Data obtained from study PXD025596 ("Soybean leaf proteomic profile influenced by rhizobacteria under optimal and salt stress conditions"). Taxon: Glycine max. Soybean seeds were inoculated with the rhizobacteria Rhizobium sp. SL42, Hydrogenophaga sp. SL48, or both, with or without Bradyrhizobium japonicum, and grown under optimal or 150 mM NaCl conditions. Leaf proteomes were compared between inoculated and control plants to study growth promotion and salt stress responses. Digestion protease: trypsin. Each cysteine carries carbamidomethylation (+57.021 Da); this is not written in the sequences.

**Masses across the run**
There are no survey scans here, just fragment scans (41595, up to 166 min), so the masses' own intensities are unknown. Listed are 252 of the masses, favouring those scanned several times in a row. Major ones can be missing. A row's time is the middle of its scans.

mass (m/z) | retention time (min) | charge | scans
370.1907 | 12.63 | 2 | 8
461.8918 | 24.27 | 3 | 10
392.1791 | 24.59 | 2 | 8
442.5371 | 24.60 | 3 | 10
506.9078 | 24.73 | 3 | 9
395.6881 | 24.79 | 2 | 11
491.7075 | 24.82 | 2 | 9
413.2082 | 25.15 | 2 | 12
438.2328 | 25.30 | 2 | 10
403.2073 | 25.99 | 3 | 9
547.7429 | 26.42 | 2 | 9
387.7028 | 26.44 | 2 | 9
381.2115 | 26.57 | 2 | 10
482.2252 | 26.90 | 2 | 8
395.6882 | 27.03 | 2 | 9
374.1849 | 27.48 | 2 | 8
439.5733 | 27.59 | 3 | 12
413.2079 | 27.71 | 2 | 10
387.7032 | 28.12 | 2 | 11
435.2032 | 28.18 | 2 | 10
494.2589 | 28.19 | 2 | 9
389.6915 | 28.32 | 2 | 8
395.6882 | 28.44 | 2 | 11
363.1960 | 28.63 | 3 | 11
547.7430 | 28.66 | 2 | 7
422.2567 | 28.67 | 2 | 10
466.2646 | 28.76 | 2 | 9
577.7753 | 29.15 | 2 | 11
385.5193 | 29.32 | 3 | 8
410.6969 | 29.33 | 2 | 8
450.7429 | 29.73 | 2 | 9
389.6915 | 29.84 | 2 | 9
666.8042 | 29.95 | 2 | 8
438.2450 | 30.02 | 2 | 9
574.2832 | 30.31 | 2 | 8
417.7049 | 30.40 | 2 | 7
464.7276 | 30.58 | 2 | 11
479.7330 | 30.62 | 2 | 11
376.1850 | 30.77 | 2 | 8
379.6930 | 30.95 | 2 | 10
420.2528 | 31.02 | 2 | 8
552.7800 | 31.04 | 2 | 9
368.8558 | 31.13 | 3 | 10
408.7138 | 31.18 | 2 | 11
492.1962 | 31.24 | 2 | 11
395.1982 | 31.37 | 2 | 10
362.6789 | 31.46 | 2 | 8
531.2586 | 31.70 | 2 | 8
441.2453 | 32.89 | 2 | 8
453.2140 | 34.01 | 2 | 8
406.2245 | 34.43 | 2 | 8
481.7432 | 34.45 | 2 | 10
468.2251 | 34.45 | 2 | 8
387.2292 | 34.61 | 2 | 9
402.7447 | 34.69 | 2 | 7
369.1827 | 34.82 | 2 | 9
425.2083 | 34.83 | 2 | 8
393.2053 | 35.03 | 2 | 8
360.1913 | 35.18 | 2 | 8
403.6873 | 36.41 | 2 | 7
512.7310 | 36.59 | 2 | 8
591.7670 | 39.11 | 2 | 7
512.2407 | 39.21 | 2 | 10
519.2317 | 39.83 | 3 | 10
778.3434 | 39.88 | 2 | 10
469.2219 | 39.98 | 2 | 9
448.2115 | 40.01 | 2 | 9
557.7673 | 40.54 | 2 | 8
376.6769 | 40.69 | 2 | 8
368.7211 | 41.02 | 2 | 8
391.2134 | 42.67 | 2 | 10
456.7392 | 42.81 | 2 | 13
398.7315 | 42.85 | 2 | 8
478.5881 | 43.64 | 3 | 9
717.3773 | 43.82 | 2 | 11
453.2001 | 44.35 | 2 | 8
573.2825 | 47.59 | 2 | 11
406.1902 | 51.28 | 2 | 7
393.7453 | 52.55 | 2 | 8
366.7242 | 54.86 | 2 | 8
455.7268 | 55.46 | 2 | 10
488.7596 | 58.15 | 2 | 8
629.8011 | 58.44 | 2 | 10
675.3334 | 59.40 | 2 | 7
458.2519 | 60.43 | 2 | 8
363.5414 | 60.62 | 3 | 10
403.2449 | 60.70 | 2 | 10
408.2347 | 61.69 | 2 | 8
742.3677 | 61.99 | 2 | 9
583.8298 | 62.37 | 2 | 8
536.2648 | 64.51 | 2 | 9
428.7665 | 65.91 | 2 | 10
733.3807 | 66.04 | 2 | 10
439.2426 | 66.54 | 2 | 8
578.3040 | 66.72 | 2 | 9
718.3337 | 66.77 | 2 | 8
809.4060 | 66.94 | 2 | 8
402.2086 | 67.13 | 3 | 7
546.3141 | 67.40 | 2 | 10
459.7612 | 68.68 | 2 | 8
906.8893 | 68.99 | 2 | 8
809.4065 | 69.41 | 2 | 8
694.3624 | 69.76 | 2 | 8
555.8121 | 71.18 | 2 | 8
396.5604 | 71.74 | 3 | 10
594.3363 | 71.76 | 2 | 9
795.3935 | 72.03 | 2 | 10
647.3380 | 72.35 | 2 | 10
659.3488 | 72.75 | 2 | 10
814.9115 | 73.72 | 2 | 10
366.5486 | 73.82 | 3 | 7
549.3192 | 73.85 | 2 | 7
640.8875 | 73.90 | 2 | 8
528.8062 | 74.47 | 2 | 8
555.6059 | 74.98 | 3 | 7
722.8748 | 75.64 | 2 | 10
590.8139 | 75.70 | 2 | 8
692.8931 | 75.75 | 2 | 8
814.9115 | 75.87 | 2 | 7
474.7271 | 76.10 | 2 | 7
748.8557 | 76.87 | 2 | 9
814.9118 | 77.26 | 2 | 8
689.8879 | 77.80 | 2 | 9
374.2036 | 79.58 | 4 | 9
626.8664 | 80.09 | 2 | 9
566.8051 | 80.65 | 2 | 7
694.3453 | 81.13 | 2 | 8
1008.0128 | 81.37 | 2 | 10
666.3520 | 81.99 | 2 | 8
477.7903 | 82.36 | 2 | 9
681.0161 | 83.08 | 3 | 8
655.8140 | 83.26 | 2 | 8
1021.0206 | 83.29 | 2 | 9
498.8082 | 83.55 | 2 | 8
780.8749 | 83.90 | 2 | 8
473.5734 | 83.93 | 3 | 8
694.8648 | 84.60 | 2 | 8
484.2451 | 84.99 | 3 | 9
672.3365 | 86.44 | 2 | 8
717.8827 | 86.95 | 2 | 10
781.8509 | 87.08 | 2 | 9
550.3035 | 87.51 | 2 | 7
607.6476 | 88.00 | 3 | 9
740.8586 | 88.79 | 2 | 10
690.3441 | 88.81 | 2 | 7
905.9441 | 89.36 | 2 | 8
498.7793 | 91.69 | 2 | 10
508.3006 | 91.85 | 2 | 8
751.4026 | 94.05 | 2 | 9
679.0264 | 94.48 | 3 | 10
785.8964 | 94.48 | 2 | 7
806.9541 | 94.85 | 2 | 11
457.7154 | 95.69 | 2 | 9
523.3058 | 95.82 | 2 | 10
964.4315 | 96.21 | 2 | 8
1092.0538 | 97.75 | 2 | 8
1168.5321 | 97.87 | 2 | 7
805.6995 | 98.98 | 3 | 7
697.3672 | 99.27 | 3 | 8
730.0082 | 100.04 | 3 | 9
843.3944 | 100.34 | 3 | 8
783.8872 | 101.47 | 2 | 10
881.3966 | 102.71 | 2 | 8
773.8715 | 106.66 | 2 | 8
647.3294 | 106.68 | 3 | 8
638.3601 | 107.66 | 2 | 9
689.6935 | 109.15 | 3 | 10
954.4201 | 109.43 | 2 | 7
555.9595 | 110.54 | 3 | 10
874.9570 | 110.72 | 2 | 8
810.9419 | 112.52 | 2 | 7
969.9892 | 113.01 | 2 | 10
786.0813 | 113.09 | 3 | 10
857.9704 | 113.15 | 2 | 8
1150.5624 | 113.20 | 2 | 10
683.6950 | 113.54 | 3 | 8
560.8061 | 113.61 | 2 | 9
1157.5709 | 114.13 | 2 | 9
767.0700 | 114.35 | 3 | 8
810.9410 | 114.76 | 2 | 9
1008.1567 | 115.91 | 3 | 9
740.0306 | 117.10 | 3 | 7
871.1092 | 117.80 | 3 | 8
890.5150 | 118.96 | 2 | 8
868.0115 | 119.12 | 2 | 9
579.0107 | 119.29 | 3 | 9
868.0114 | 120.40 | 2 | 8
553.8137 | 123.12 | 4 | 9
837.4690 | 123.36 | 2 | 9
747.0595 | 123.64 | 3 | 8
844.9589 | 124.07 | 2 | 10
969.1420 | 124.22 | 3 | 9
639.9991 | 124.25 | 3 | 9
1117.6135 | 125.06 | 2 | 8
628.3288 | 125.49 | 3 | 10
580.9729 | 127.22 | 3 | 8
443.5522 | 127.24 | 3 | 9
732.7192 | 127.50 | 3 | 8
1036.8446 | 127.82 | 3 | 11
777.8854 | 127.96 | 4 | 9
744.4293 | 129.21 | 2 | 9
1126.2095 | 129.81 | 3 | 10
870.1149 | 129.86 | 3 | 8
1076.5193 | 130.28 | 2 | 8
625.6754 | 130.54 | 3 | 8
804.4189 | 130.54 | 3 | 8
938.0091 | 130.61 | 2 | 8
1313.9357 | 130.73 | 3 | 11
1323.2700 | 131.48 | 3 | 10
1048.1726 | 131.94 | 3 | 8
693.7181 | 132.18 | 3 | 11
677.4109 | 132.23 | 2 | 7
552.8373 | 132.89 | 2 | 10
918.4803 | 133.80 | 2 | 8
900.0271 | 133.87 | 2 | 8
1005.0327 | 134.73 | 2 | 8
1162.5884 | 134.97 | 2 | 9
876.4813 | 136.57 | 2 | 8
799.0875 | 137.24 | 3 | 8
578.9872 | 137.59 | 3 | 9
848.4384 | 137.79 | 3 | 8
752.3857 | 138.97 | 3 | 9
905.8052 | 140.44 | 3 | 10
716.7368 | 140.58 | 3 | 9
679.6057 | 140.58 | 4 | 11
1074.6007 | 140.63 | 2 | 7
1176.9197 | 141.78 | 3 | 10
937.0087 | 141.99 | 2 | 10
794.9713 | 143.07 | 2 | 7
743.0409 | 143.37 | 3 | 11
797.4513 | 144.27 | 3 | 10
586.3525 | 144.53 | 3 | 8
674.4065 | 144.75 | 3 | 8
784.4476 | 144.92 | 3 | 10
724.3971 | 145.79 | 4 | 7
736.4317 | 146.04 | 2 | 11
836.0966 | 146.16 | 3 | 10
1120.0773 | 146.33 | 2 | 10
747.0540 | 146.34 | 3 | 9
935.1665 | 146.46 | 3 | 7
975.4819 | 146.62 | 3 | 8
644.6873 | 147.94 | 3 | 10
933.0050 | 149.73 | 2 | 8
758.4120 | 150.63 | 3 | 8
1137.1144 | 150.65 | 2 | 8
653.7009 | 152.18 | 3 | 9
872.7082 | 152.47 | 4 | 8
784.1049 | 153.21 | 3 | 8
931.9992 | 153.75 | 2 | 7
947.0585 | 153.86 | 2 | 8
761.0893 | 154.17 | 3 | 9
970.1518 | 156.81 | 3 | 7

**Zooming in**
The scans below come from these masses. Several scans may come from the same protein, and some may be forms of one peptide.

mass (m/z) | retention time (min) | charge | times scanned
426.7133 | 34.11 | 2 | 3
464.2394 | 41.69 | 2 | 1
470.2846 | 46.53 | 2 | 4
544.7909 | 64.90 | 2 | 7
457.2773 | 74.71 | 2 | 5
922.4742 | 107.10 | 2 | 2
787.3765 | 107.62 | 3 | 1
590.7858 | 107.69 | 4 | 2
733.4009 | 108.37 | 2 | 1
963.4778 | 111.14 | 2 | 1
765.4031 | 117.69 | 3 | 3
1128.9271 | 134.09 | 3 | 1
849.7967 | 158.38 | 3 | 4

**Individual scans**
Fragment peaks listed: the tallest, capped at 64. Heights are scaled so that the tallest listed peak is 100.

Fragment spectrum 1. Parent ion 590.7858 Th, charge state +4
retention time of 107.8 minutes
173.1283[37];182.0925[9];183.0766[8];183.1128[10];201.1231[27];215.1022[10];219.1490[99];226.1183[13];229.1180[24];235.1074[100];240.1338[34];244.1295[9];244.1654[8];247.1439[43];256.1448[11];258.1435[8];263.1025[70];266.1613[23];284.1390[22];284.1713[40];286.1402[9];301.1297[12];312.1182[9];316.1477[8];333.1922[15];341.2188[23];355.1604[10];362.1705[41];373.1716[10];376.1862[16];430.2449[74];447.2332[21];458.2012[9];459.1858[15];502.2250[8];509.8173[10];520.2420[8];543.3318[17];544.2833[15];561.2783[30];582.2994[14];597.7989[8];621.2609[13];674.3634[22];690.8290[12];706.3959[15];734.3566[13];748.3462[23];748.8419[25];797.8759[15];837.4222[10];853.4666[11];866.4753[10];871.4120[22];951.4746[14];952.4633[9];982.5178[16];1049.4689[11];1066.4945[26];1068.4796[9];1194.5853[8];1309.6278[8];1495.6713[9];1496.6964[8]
Explained peaks: 362.1705: internal DFV; 284.1713: y2; 240.1338: b3-H2O; 561.2783: y4; 1066.4945: y8; 748.8419: y12++ iso1; 266.1613: y2-H2O; 748.3462: y12++; 674.3634: y5; 871.4120: y14++; 447.2332: y3; 376.1862: internal LDF; 797.8759: y13++; 951.4746: y7; 690.8290: y11++; 1049.4689: y8-NH3; 373.1716: b4; 837.4222: y6; 355.1604: b4-H2O; 1495.6713: y12; 286.1402: internal VDA; 1309.6278: y10; 316.1477: internal SLD; 597.7989: y9++; 520.2420: b5; 258.1435: b3; 1194.5853: y9; 502.2250: b5-H2O
Peptide call: GSLDFVFVDADKDNYLNYHK
Confidence: secure

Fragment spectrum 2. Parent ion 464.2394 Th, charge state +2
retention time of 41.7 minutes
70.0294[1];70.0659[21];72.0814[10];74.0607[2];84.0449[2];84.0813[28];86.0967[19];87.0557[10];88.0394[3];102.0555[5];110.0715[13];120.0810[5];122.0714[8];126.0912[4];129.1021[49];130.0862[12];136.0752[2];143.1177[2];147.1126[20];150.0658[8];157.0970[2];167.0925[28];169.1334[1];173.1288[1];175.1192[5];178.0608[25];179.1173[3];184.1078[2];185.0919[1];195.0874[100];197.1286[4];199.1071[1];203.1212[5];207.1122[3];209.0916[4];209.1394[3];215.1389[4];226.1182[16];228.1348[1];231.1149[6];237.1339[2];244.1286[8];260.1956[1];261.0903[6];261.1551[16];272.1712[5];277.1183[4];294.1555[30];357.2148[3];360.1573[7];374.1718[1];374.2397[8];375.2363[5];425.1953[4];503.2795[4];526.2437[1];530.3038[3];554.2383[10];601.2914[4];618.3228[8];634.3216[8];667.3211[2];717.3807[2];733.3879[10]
Explained peaks: 195.0874: b2; 129.1021: y1-H2O; 294.1555: b3; 84.0813: imm K-NH3; 167.0925: a2; 147.1126: y1; 86.0967: imm L/I; 261.1551: y2; 110.0715: imm H; 130.0862: y1-NH3; 554.2383: b5; 733.3879: y6; 87.0557: imm N; 72.0814: imm V; 244.1286: y2-NH3; 374.2397: y3; 634.3216: y5; 360.1573: internal VME; 261.0903: internal ME; 231.1149: internal VM; 102.0555: imm E; 203.1212: internal VM-CO; 425.1953: b4; 503.2795: y4; 209.1394: internal HV-CO; 357.2148: y3-NH3; 84.0449: imm E-H2O; 667.3211: b6; 237.1339: internal HV; 526.2437: a5; 228.1348: internal LN; 374.1718: internal MEL
Peptide call: GHVMELNK
Confidence: secure

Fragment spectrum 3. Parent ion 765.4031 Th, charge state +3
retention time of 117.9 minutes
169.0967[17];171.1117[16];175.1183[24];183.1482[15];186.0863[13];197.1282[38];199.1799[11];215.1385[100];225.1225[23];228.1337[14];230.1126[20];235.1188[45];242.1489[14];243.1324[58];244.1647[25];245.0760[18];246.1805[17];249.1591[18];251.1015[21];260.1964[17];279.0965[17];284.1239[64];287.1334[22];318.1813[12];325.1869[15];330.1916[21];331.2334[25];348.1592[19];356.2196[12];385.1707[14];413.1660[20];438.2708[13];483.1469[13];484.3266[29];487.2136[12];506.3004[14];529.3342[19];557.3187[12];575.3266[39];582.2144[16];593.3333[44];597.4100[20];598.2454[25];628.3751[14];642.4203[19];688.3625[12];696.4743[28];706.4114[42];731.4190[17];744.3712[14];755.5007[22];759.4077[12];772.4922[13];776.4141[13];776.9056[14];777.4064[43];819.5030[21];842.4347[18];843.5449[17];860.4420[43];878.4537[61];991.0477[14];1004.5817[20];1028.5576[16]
Explained peaks: 284.1239: internal PAD; 878.4537: b8; 235.1188: b2; 593.3333: y5; 860.4420: y16++; 777.4064: b7; 706.4114: y6; 575.3266: b5; 598.2454: internal PADEGQ; 755.5007: y7-CH4SO; 819.5030: y7; 330.1916: b3-H2O; 413.1660: internal PADE; 1004.5817: y9; 348.1592: internal LSM[Oxidation]; 529.3342: y5-CH4SO; 642.4203: y6-CH4SO; 842.4347: b16-H2O++; 246.1805: y2; 325.1869: internal PLN; 506.3004: y4; 385.1707: internal TPAD; 438.2708: internal PLNI; 688.3625: b6-H2O; 557.3187: b5-H2O; 759.4077: y14++
Peptide call: HPLNIMATPADEGQLLSM[Oxidation]LVK
Confidence: secure

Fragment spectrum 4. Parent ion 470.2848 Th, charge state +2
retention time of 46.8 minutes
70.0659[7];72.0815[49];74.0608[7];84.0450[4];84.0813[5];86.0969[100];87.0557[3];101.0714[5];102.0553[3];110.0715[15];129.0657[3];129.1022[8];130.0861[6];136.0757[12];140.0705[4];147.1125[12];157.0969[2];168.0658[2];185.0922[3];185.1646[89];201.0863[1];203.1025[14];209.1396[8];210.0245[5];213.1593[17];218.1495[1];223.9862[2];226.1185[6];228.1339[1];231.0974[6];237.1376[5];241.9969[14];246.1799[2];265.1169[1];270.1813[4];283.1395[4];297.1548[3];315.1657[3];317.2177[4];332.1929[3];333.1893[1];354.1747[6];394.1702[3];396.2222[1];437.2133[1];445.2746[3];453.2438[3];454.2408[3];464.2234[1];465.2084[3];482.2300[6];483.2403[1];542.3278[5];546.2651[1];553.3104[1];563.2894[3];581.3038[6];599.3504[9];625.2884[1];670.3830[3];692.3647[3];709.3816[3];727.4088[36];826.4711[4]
Explained peaks: 86.0969: imm L/I; 185.1646: a2; 72.0815: imm V; 727.4088: y8; 213.1593: b2; 147.1125: y1; 599.3504: y6; 129.1022: y1-H2O; 70.0659: imm P; 226.1185: internal PQ; 130.0861: y1-NH3; 354.1747: internal AGPQ; 101.0714: imm Q; 84.0813: imm K-NH3; 542.3278: y5; 283.1395: internal GPQ; 270.1813: b3; 317.2177: y3; 826.4711: y9; 84.0450: imm Q-NH3; 445.2746: y4; 670.3830: y7; 297.1548: internal PQA; 129.0657: internal GA; 157.0969: internal VG; 246.1799: y2; 228.1339: internal VGA; 396.2222: internal PQAV
Peptide call: LVGAGPQAVK
Confidence: secure

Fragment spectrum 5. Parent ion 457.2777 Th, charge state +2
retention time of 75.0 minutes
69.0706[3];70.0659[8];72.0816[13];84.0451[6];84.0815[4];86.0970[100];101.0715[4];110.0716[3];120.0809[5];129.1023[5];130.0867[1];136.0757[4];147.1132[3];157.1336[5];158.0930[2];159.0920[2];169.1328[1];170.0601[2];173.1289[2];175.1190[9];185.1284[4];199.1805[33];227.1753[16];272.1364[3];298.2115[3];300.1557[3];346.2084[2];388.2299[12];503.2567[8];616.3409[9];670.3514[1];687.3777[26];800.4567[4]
Explained peaks: 86.0970: imm L/I; 199.1805: a2; 687.3777: y6; 227.1753: b2; 72.0816: imm V; 388.2299: y3; 175.1190: y1; 616.3409: y5; 503.2567: y4; 157.1336: internal LA-CO; 185.1284: internal LA; 800.4567: y7; 298.2115: b3; 300.1557: internal ALD; 272.1364: y2-NH3; 158.0930: y1-NH3; 670.3514: y6-NH3
Peptide call: ILALDVNR
Confidence: secure

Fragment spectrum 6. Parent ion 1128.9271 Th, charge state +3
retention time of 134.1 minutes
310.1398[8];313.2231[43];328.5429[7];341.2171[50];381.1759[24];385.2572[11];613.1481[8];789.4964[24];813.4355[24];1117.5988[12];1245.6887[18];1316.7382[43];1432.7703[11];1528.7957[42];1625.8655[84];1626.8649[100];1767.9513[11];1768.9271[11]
Explained peaks: 1626.8649: y14 iso1; 1625.8655: y14; 341.2171: b4; 1316.7382: y11; 313.2231: a4; 1528.7957: y13; 789.4964: y6; 813.4355: y14++; 381.1759: internal APPD; 1245.6887: y10; 1117.5988: b11; 385.2572: y3; 1767.9513: y16; 310.1398: internal PPD
Peptide call: IGGLIGYDNTLWAGSVAAPPDAPLMDYIKPLR
Confidence: probable

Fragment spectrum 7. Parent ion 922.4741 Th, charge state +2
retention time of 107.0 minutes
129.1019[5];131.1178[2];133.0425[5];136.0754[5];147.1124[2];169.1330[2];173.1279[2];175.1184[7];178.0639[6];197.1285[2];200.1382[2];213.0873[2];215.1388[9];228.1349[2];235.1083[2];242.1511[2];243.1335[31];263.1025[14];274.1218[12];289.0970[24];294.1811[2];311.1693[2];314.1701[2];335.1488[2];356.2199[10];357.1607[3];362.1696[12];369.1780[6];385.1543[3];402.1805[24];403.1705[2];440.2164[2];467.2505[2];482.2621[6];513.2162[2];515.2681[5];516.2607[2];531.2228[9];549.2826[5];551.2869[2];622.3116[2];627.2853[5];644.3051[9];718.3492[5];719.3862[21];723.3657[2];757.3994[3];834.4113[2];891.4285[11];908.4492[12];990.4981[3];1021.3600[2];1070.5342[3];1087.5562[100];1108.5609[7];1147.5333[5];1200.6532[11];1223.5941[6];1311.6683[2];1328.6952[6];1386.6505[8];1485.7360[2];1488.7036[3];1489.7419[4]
Explained peaks: 1087.5562: y10; 243.1335: b2; 289.0970: internal CQ; 402.1805: internal ICQ; 719.3862: y6; 274.1218: internal IC; 891.4285: y8; 1200.6532: y11; 356.2199: b3; 644.3051: b5; 531.2228: internal EICQ; 215.1388: a2; 175.1184: y1; 369.1780: internal PVGD; 1328.6952: y12; 627.2853: b5-NH3; 133.0425: imm C(cam); 549.2826: y4; 990.4981: y9; 757.3994: b6; 1070.5342: y10-NH3; 169.1330: internal PV-CO; 834.4113: y7; 335.1488: y2; 1311.6683: y12-NH3; 242.1511: internal QL; 197.1285: internal PV
Peptide call: IEICQLPVGDGITLCR
Confidence: secure

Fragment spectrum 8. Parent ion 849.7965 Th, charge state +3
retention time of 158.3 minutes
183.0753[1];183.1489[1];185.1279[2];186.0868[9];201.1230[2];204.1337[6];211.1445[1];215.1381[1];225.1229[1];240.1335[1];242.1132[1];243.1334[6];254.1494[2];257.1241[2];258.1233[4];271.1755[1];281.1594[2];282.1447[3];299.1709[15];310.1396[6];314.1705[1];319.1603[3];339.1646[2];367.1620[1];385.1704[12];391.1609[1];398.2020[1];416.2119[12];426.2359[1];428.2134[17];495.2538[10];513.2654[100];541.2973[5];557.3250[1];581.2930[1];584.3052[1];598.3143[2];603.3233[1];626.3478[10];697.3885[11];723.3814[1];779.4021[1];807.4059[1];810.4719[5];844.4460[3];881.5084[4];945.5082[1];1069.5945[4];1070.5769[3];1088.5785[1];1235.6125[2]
Explained peaks: 513.2654: y5; 428.2134: b4; 299.1709: b3; 416.2119: y4; 697.3885: b7; 626.3478: y6; 495.2538: y5-H2O; 186.0868: b2; 243.1334: internal LE; 204.1337: y2; 310.1396: internal PPD; 810.4719: y8; 541.2973: b5; 1069.5945: y11; 881.5084: y9; 844.4460: b8; 282.1447: b3-NH3; 319.1603: y3; 281.1594: b3-H2O; 598.3143: b6; 185.1279: internal AL; 201.1230: internal SL; 215.1381: internal LE-CO; 225.1229: internal LE-H2O; 367.1620: internal PPDG; 314.1705: internal ALE; 271.1755: a3; 581.2930: b6-NH3; 945.5082: b9; 211.1445: internal LP; 398.2020: y4-H2O; 183.1489: internal LP-CO
Peptide call: NALEIGVFTGYSLLSTALALPPDGK
Confidence: secure

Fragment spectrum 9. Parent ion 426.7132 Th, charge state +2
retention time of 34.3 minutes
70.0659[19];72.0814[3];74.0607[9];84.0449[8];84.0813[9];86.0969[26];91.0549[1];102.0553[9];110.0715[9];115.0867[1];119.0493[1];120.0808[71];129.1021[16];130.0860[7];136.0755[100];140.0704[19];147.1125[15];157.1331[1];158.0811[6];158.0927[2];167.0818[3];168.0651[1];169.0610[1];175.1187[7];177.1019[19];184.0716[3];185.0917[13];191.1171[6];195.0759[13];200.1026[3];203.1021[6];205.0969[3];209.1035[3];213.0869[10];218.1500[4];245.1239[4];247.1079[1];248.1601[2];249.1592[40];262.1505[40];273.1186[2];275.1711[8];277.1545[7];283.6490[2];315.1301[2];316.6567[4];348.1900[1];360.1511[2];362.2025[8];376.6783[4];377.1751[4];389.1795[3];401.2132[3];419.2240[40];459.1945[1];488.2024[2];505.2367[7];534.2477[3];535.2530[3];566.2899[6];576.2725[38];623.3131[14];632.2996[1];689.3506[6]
Explained peaks: 136.0755: imm Y; 262.1505: y2; 249.1592: a2; 576.2725: y5; 86.0969: imm L/I; 84.0449: imm Q-NH3; 175.1187: y1; 277.1545: b2; 505.2367: y4; 689.3506: y6; 245.1239: y2-NH3; 377.1751: y3; 200.1026: internal AQ; 360.1511: y3-NH3; 315.1301: internal AQD; 488.2024: y4-NH3; 158.0927: y1-NH3; 348.1900: b3
Peptide call: YLAQDSR
Confidence: secure

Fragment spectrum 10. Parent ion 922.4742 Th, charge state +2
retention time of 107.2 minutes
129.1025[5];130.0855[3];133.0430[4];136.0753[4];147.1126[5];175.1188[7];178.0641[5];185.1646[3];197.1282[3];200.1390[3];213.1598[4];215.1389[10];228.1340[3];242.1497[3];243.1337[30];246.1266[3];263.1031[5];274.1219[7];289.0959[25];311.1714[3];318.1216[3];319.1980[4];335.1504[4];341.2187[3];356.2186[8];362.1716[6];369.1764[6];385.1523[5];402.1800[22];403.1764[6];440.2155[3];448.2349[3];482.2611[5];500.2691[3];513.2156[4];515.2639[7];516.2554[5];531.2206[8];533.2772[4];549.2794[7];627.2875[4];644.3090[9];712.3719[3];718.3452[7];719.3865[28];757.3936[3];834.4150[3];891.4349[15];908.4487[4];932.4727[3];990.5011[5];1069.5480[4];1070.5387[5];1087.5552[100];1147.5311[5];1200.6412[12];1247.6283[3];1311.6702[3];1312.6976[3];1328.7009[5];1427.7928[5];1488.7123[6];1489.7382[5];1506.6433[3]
The same precursor as scan 7 and at about the same time. Shared peaks include that scan's y4, y6, y7, y8, y9, y10, y11 and y12.
Explained peaks: 1087.5552: y10; 243.1337: b2; 719.3865: y6; 289.0959: internal CQ; 402.1800: internal ICQ; 891.4349: y8; 1200.6412: y11; 215.1389: a2; 644.3090: b5; 356.2186: b3; 531.2206: internal EICQ; 175.1188: y1; 274.1219: internal IC; 549.2794: y4; 515.2639: internal ICQL; 369.1764: internal PVGD; 1070.5387: y10-NH3; 990.5011: y9; 516.2554: b4; 1328.7009: y12; 133.0430: imm C(cam); 1069.5480: y10-H2O; 335.1504: y2; 627.2875: b5-NH3; 197.1282: internal PV; 242.1497: internal QL; 757.3936: b6; 448.2349: y3; 834.4150: y7; 246.1266: internal IC-CO; 1311.6702: y12-NH3; 318.1216: y2-NH3
Peptide call: IEICQLPVGDGITLCR
Confidence: secure

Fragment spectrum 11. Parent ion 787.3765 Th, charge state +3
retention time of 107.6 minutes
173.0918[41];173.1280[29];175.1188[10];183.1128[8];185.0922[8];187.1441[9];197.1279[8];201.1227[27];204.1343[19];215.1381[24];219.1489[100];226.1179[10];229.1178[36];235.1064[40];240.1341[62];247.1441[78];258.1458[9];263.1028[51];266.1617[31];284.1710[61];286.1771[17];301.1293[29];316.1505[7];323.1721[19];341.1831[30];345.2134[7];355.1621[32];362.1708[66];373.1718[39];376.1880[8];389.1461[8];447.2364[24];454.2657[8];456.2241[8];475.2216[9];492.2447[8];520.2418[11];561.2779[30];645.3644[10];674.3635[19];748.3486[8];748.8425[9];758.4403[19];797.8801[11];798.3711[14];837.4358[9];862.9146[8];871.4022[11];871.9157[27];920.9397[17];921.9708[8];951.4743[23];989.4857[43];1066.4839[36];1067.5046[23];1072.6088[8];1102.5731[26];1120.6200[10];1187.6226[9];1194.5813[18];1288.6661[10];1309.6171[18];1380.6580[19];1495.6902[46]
Same neutral mass as scan 1, at another charge and at about the same time. The peaks in common include that scan's y7, y8, y9, y10, y12, y12++, y13++ and y14++.
Explained peaks: 362.1708: internal DFV; 240.1341: b3-H2O; 284.1710: y2; 1495.6902: y12; 373.1718: b4; 1066.4839: y8; 355.1621: b4-H2O; 266.1617: y2-H2O; 561.2779: y4; 447.2364: y3; 951.4743: y7; 674.3635: y5; 1380.6580: y11; 1309.6171: y10; 1194.5813: y9; 920.9397: y15++; 871.4022: y14++; 797.8801: y13++; 520.2418: b5; 258.1458: b3; 837.4358: y6; 376.1880: internal LDF; 862.9146: y14-NH3++; 492.2447: a5; 748.3486: y12++; 316.1505: internal SLD
Peptide call: GSLDFVFVDADKDNYLNYHK
Confidence: secure
Looks chimeric with: TALTDNSIIEQALGK/2 at m/z 787.42, with 173.0918: b2; 204.1343: y2; 286.1771: b3; 758.4403: y7; 1072.6088: y10; 1187.6226: y11

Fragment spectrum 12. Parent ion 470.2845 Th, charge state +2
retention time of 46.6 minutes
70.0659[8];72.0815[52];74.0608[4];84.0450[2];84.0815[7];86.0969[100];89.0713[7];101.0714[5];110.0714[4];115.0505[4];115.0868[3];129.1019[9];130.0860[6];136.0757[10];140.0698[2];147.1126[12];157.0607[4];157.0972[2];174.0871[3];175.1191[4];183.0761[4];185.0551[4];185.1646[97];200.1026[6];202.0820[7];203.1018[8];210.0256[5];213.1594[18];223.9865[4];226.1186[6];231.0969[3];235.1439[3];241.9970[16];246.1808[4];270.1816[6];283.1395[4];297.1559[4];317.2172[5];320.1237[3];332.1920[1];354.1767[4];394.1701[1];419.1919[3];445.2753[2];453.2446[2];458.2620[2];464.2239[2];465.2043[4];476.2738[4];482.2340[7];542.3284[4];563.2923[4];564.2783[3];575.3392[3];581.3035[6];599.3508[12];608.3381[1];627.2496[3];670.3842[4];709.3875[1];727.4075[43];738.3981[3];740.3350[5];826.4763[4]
Same precursor as scan 4 and at about the same time. Recurring here: that scan's y2, y3, y4, y5, y6, y7, y8 and y9.
Explained peaks: 86.0969: imm L/I; 185.1646: a2; 72.0815: imm V; 727.4075: y8; 213.1594: b2; 599.3508: y6; 147.1126: y1; 129.1019: y1-H2O; 70.0659: imm P; 84.0815: imm K-NH3; 226.1186: internal PQ; 130.0860: y1-NH3; 270.1816: b3; 200.1026: internal QA; 317.2172: y3; 101.0714: imm Q; 354.1767: internal AGPQ; 826.4763: y9; 542.3284: y5; 297.1559: internal PQA; 283.1395: internal GPQ; 246.1808: y2; 670.3842: y7; 445.2753: y4; 157.0972: internal VG; 84.0450: imm Q-NH3
Peptide call: LVGAGPQAVK
Confidence: secure

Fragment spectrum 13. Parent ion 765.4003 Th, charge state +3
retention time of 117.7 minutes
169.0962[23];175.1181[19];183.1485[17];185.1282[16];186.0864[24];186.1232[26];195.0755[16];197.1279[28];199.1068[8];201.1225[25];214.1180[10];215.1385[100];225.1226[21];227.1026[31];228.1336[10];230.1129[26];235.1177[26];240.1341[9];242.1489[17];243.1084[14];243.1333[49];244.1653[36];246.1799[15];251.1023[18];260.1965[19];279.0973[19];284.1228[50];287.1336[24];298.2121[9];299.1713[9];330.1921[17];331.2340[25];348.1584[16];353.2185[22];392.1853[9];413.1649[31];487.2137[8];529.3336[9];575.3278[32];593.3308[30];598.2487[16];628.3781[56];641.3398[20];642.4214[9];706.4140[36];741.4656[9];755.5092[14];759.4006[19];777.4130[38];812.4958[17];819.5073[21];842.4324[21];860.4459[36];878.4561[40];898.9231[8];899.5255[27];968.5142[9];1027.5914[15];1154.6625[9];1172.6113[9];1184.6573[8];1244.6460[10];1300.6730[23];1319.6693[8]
The same precursor as scan 3 and at about the same time. Shared peaks include scan 3's b7, b8, y2, y5, y6, y7, y14++ and y16++.
Explained peaks: 284.1228: internal PAD; 878.4561: b8; 777.4130: b7; 706.4140: y6; 860.4459: y16++; 575.3278: b5; 413.1649: internal PADE; 593.3308: y5; 235.1177: b2; 842.4324: b16-H2O++; 819.5073: y7; 759.4006: y14++; 330.1921: b3-H2O; 348.1584: internal LSM[Oxidation]; 598.2487: internal PADEGQ; 246.1799: y2; 529.3336: y5-CH4SO; 299.1713: internal GQL; 1319.6693: y12
Peptide call: HPLNIMATPADEGQLLSM[Oxidation]LVK
Confidence: probable

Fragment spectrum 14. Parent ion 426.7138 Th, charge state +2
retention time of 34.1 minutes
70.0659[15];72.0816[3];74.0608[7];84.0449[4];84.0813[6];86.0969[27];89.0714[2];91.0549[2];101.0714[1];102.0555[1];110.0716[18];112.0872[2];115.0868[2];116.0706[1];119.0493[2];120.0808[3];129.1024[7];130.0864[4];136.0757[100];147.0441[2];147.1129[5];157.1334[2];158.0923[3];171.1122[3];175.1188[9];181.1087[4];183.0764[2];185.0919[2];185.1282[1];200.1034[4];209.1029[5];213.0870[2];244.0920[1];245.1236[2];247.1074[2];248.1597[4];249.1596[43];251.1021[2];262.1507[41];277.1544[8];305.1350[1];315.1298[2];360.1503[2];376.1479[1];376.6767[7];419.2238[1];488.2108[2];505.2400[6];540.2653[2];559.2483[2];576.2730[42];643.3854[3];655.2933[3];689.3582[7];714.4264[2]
The same precursor as scan 9 and at about the same time. Shared peaks include scan 9's b2, y1, y2, y4, y5 and y6.
Explained peaks: 136.0757: imm Y; 249.1596: a2; 576.2730: y5; 262.1507: y2; 86.0969: imm L/I; 175.1188: y1; 277.1544: b2; 689.3582: y6; 505.2400: y4; 84.0449: imm Q-NH3; 200.1034: internal AQ; 158.0923: y1-NH3; 245.1236: y2-NH3; 360.1503: y3-NH3; 112.0872: imm R-NH3; 315.1298: internal AQD; 488.2108: y4-NH3; 157.1334: internal LA-CO; 559.2483: y5-NH3; 185.1282: internal LA; 101.0714: imm Q; 244.0920: internal QD
Peptide call: YLAQDSR
Confidence: secure

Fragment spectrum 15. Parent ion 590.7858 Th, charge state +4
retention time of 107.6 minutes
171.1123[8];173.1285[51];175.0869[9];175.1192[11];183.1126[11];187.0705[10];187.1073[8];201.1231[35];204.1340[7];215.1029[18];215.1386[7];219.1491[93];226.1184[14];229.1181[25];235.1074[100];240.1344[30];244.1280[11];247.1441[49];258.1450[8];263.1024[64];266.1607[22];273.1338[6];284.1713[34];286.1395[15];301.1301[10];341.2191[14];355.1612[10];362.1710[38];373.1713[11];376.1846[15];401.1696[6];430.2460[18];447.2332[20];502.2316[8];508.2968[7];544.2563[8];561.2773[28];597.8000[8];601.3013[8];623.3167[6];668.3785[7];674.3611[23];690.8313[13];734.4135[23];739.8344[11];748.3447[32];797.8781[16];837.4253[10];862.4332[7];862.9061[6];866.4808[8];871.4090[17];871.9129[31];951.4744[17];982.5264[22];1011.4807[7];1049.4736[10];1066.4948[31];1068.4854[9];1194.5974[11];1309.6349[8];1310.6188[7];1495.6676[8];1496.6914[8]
Same precursor as scan 1 and at about the same time. The peaks in common include that scan's y8, y9, y9++, y11++, y12, y12++, y13++ and y14++.
Explained peaks: 362.1710: internal DFV; 284.1713: y2; 748.3447: y12++; 1066.4948: y8; 871.9129: y14++ iso1; 240.1344: b3-H2O; 561.2773: y4; 674.3611: y5; 266.1607: y2-H2O; 447.2332: y3; 871.4090: y14++; 951.4744: y7; 797.8781: y13++; 376.1846: internal LDF; 286.1395: internal VDA; 690.8313: y11++; 373.1713: b4; 739.8344: y12-NH3++; 1194.5974: y9; 1049.4736: y8-NH3; 355.1612: b4-H2O; 837.4253: y6; 1495.6676: y12; 544.2563: y4-NH3; 258.1450: b3; 502.2316: b5-H2O; 601.3013: b6-H2O; 597.8000: y9++; 401.1696: internal VDAD; 862.9061: y14-NH3++
Peptide call: GSLDFVFVDADKDNYLNYHK
Confidence: secure

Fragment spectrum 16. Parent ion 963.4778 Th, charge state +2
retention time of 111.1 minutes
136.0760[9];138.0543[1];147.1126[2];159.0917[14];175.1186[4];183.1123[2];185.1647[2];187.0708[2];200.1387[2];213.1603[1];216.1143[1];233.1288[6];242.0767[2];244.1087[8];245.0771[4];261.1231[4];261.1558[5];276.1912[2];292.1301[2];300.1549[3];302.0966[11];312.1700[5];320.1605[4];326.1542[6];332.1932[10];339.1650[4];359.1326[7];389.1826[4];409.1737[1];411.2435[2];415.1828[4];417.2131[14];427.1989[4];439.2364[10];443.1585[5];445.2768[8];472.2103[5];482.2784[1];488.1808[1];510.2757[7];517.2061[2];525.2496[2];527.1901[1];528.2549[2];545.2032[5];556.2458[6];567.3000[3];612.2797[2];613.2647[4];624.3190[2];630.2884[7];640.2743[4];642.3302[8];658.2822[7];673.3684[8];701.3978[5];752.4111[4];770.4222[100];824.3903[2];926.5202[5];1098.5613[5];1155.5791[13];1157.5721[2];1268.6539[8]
Explained peaks: 770.4222: y8; 159.0917: imm W; 1155.5791: y13; 302.0966: internal DEG; 439.2364: internal PPML; 332.1932: y4; 445.2768: y5; 244.1087: b2; 1268.6539: y14; 673.3684: y7; 359.1326: b3; 510.2757: internal PPMLA; 658.2822: b6; 630.2884: a6; 326.1542: internal PPM; 261.1558: y3; 1098.5613: y12; 926.5202: y10; 545.2032: b5; 415.1828: internal DEGI; 245.0771: internal DE; 640.2743: b6-H2O; 300.1549: internal EGI; 567.3000: internal PPMLAG; 187.0708: internal EG; 517.2061: a5; 147.1126: y1; 488.1808: b4; 216.1143: a2; 527.1901: b5-H2O
Peptide call: GWDEGIIGGDGVPPMLAGGK
Confidence: secure

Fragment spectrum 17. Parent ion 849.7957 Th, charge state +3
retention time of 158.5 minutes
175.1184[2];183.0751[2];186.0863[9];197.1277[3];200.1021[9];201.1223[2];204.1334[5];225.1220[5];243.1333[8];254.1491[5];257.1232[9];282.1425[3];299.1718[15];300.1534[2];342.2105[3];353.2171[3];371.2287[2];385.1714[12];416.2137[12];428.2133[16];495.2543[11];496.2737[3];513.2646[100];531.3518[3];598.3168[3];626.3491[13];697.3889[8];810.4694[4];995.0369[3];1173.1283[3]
The same precursor as scan 8 and at about the same time. Recurring here: scan 8's b4, b6, b7, y2, y4, y5, y6 and y8.
Explained peaks: 513.2646: y5; 428.2133: b4; 299.1718: b3; 626.3491: y6; 416.2137: y4; 495.2543: y5-H2O; 186.0863: b2; 243.1333: internal LE; 697.3889: b7; 225.1220: internal LE-H2O; 204.1334: y2; 810.4694: y8; 1173.1283: y23-NH3++; 282.1425: b3-NH3; 995.0369: y20-H2O++; 598.3168: b6; 201.1223: internal SL; 300.1534: internal EIG
Peptide call: NALEIGVFTGYSLLSTALALPPDGK
Confidence: probable

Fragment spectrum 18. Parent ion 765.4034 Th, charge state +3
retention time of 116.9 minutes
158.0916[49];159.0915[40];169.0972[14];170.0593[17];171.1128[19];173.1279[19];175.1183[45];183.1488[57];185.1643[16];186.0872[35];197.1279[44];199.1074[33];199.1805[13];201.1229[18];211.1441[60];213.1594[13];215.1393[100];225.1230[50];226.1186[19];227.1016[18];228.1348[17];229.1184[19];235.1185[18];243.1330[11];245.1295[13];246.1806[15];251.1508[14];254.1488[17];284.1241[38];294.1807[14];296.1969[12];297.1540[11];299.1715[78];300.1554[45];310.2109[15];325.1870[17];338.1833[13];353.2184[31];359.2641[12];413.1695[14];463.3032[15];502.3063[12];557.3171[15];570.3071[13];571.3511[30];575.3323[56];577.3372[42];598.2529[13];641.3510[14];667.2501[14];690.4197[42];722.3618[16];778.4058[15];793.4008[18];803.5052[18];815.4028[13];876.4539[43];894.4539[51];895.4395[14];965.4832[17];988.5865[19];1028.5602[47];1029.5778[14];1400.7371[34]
Same precursor as scan 3. A modification may sit on another residue here, which would move the fragments between the two sites. The peaks in common include that scan's b2, b5 and y2.
Explained peaks: 299.1715: internal GQL; 575.3323: b5; 894.4539: b8; 577.3372: y5; 690.4197: y6; 284.1241: internal PAD; 1400.7371: y13; 988.5865: y9; 803.5052: y7; 235.1185: b2; 793.4008: b7; 965.4832: y18-NH3++; 325.1870: internal PLN; 722.3618: b6; 557.3171: b5-H2O; 778.4058: y15-NH3++; 246.1806: y2; 359.2641: y3
Peptide call: HPLNIM[Oxidation]ATPADEGQLLSMLVK
Confidence: secure

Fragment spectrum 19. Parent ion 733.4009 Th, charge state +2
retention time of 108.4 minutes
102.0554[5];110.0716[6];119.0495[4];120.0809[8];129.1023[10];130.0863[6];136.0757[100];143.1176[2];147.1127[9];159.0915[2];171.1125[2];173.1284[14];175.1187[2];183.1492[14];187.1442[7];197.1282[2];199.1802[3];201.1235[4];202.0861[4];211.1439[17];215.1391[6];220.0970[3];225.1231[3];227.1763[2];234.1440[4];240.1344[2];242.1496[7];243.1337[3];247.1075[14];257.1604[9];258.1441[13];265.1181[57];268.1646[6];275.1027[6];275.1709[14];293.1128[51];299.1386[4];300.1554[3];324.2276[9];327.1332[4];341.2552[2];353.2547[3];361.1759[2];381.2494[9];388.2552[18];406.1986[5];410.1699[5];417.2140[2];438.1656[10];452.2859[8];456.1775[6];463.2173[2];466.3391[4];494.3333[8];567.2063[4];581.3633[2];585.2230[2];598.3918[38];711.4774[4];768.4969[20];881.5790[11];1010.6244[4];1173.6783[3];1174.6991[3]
Explained peaks: 136.0757: imm Y; 265.1181: a2; 293.1128: b2; 598.3918: y5; 768.4969: y7; 388.2552: y3; 211.1439: internal LP; 275.1709: y2; 183.1492: internal LP-CO; 258.1441: y2-NH3; 881.5790: y8; 438.1656: b3-H2O; 129.1023: y1-H2O; 324.2276: internal LPI; 147.1127: y1; 381.2494: internal LGLP; 257.1604: y2-H2O; 452.2859: internal PIIQ; 242.1496: internal IQ; 275.1027: b2-H2O; 456.1775: b3; 268.1646: internal GLP; 215.1391: internal EL-CO; 130.0863: y1-NH3; 102.0554: a1; 406.1986: internal YEL; 1010.6244: y9; 299.1386: internal YY-CO; 567.2063: b4-H2O; 327.1332: internal YY; 711.4774: y6; 243.1337: internal EL; 1173.6783: y10; 300.1554: internal ELG; 225.1231: internal EL-H2O; 199.1802: internal II-CO; 143.1176: internal LG-CO; 463.2173: internal YELG; 585.2230: b4; 171.1125: internal LG; 227.1763: internal II; 581.3633: y5-NH3
Peptide call: EYYELGLPIIQK
Confidence: secure

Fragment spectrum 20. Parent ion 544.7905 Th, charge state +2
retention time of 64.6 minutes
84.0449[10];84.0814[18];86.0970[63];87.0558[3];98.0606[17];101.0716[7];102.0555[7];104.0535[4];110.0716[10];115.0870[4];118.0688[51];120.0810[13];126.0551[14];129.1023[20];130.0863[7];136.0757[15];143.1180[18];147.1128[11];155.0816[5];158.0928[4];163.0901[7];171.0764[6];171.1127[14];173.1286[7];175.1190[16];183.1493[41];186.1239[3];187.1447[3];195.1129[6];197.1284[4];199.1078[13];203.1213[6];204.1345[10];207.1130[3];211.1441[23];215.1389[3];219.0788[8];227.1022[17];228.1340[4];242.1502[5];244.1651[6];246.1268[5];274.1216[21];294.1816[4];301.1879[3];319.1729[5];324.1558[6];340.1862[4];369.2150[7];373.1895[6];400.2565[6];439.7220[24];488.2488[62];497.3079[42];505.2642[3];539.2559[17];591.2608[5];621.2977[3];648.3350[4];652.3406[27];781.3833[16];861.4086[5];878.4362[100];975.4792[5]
Explained peaks: 878.4362: y8; 86.0970: imm L/I; 488.2488: y9++; 183.1493: a2; 652.3406: y6; 439.7220: y8++; 211.1441: b2; 143.1180: internal LG-CO; 227.1022: internal PE; 539.2559: y5; 781.3833: y7; 175.1190: y1; 136.0757: imm Y; 171.1127: internal LG; 199.1078: internal PE-CO; 84.0449: imm E-H2O; 102.0555: imm E; 195.1129: internal PP; 324.1558: internal PPE; 319.1729: y3; 861.4086: y8-NH3; 158.0928: y1-NH3; 340.1862: internal PEL
Peptide call: IPPELGYGSR
Confidence: secure

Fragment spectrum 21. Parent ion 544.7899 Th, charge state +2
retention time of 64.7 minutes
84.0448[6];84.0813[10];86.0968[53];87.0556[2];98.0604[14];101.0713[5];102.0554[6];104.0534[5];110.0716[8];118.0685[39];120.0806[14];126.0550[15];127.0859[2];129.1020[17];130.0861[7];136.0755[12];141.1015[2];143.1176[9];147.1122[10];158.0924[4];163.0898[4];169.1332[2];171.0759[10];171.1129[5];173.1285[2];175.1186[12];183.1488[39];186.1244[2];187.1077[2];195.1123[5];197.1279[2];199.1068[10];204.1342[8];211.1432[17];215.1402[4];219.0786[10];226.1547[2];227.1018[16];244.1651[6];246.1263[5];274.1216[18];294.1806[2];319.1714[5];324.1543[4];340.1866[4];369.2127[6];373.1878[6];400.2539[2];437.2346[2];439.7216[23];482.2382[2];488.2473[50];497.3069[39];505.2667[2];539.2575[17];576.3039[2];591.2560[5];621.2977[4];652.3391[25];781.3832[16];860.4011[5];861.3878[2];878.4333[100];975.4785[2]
Same precursor as scan 20 and at about the same time. The peaks in common include scan 20's y1, y3, y5, y6, y7, y8, y8++ and y9++.
Explained peaks: 878.4333: y8; 86.0968: imm L/I; 488.2473: y9++; 183.1488: a2; 652.3391: y6; 439.7216: y8++; 211.1432: b2; 539.2575: y5; 781.3832: y7; 227.1018: internal PE; 175.1186: y1; 136.0755: imm Y; 199.1068: internal PE-CO; 143.1176: internal LG-CO; 102.0554: imm E; 84.0448: imm E-H2O; 171.1129: internal LG; 319.1714: y3; 195.1123: internal PP; 340.1866: internal PEL; 324.1543: internal PPE; 158.0924: y1-NH3; 975.4785: y9; 482.2382: y4; 437.2346: b4
Peptide call: IPPELGYGSR
Confidence: secure

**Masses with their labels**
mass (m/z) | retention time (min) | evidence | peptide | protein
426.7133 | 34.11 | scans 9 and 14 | YLAQDSR | SOMT-9
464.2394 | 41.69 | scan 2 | GHVMELNK | SOMT-9
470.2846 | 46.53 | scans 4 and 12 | LVGAGPQAVK | peptidylprolyl isomerase (C6TFQ0)
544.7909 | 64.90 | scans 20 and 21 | IPPELGYGSR | peptidylprolyl isomerase (C6TFQ0)
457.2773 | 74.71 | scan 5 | ILALDVNR | SOMT-9
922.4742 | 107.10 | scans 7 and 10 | IEICQLPVGDGITLCR | SOMT-9
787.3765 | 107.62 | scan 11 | GSLDFVFVDADKDNYLNYHK | SOMT-9
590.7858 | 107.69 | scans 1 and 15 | GSLDFVFVDADKDNYLNYHK | SOMT-9
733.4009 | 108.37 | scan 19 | EYYELGLPIIQK | SOMT-9
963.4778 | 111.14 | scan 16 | GWDEGIIGGDGVPPMLAGGK | peptidylprolyl isomerase (C6TFQ0)
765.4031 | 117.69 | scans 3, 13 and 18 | HPLNIMATPADEGQLLSM[Oxidation]LVK | SOMT-9
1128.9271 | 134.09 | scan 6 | IGGLIGYDNTLWAGSVAAPPDAPLMDYIKPLR | SOMT-9
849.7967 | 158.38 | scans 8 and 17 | NALEIGVFTGYSLLSTALALPPDGK | SOMT-9

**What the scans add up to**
- Scans 1, 2, 3, 5, 6, 7, 8, 9, 10, 11, 13, 14, 15, 17, 18 and 19: 9 peptides of O-methyltransferase SOMT-9 (SOMT-9, C6SVC4). These scans cover residues 55-75, 81-125, 154-173 and 181-243 of its 246 residues.
- Scans 4, 12, 16, 20 and 21: 3 peptides of peptidylprolyl isomerase (LOC100778390, C6TFQ0). These scans cover residues 107-116, 156-175 and 180-189 of its 216 residues.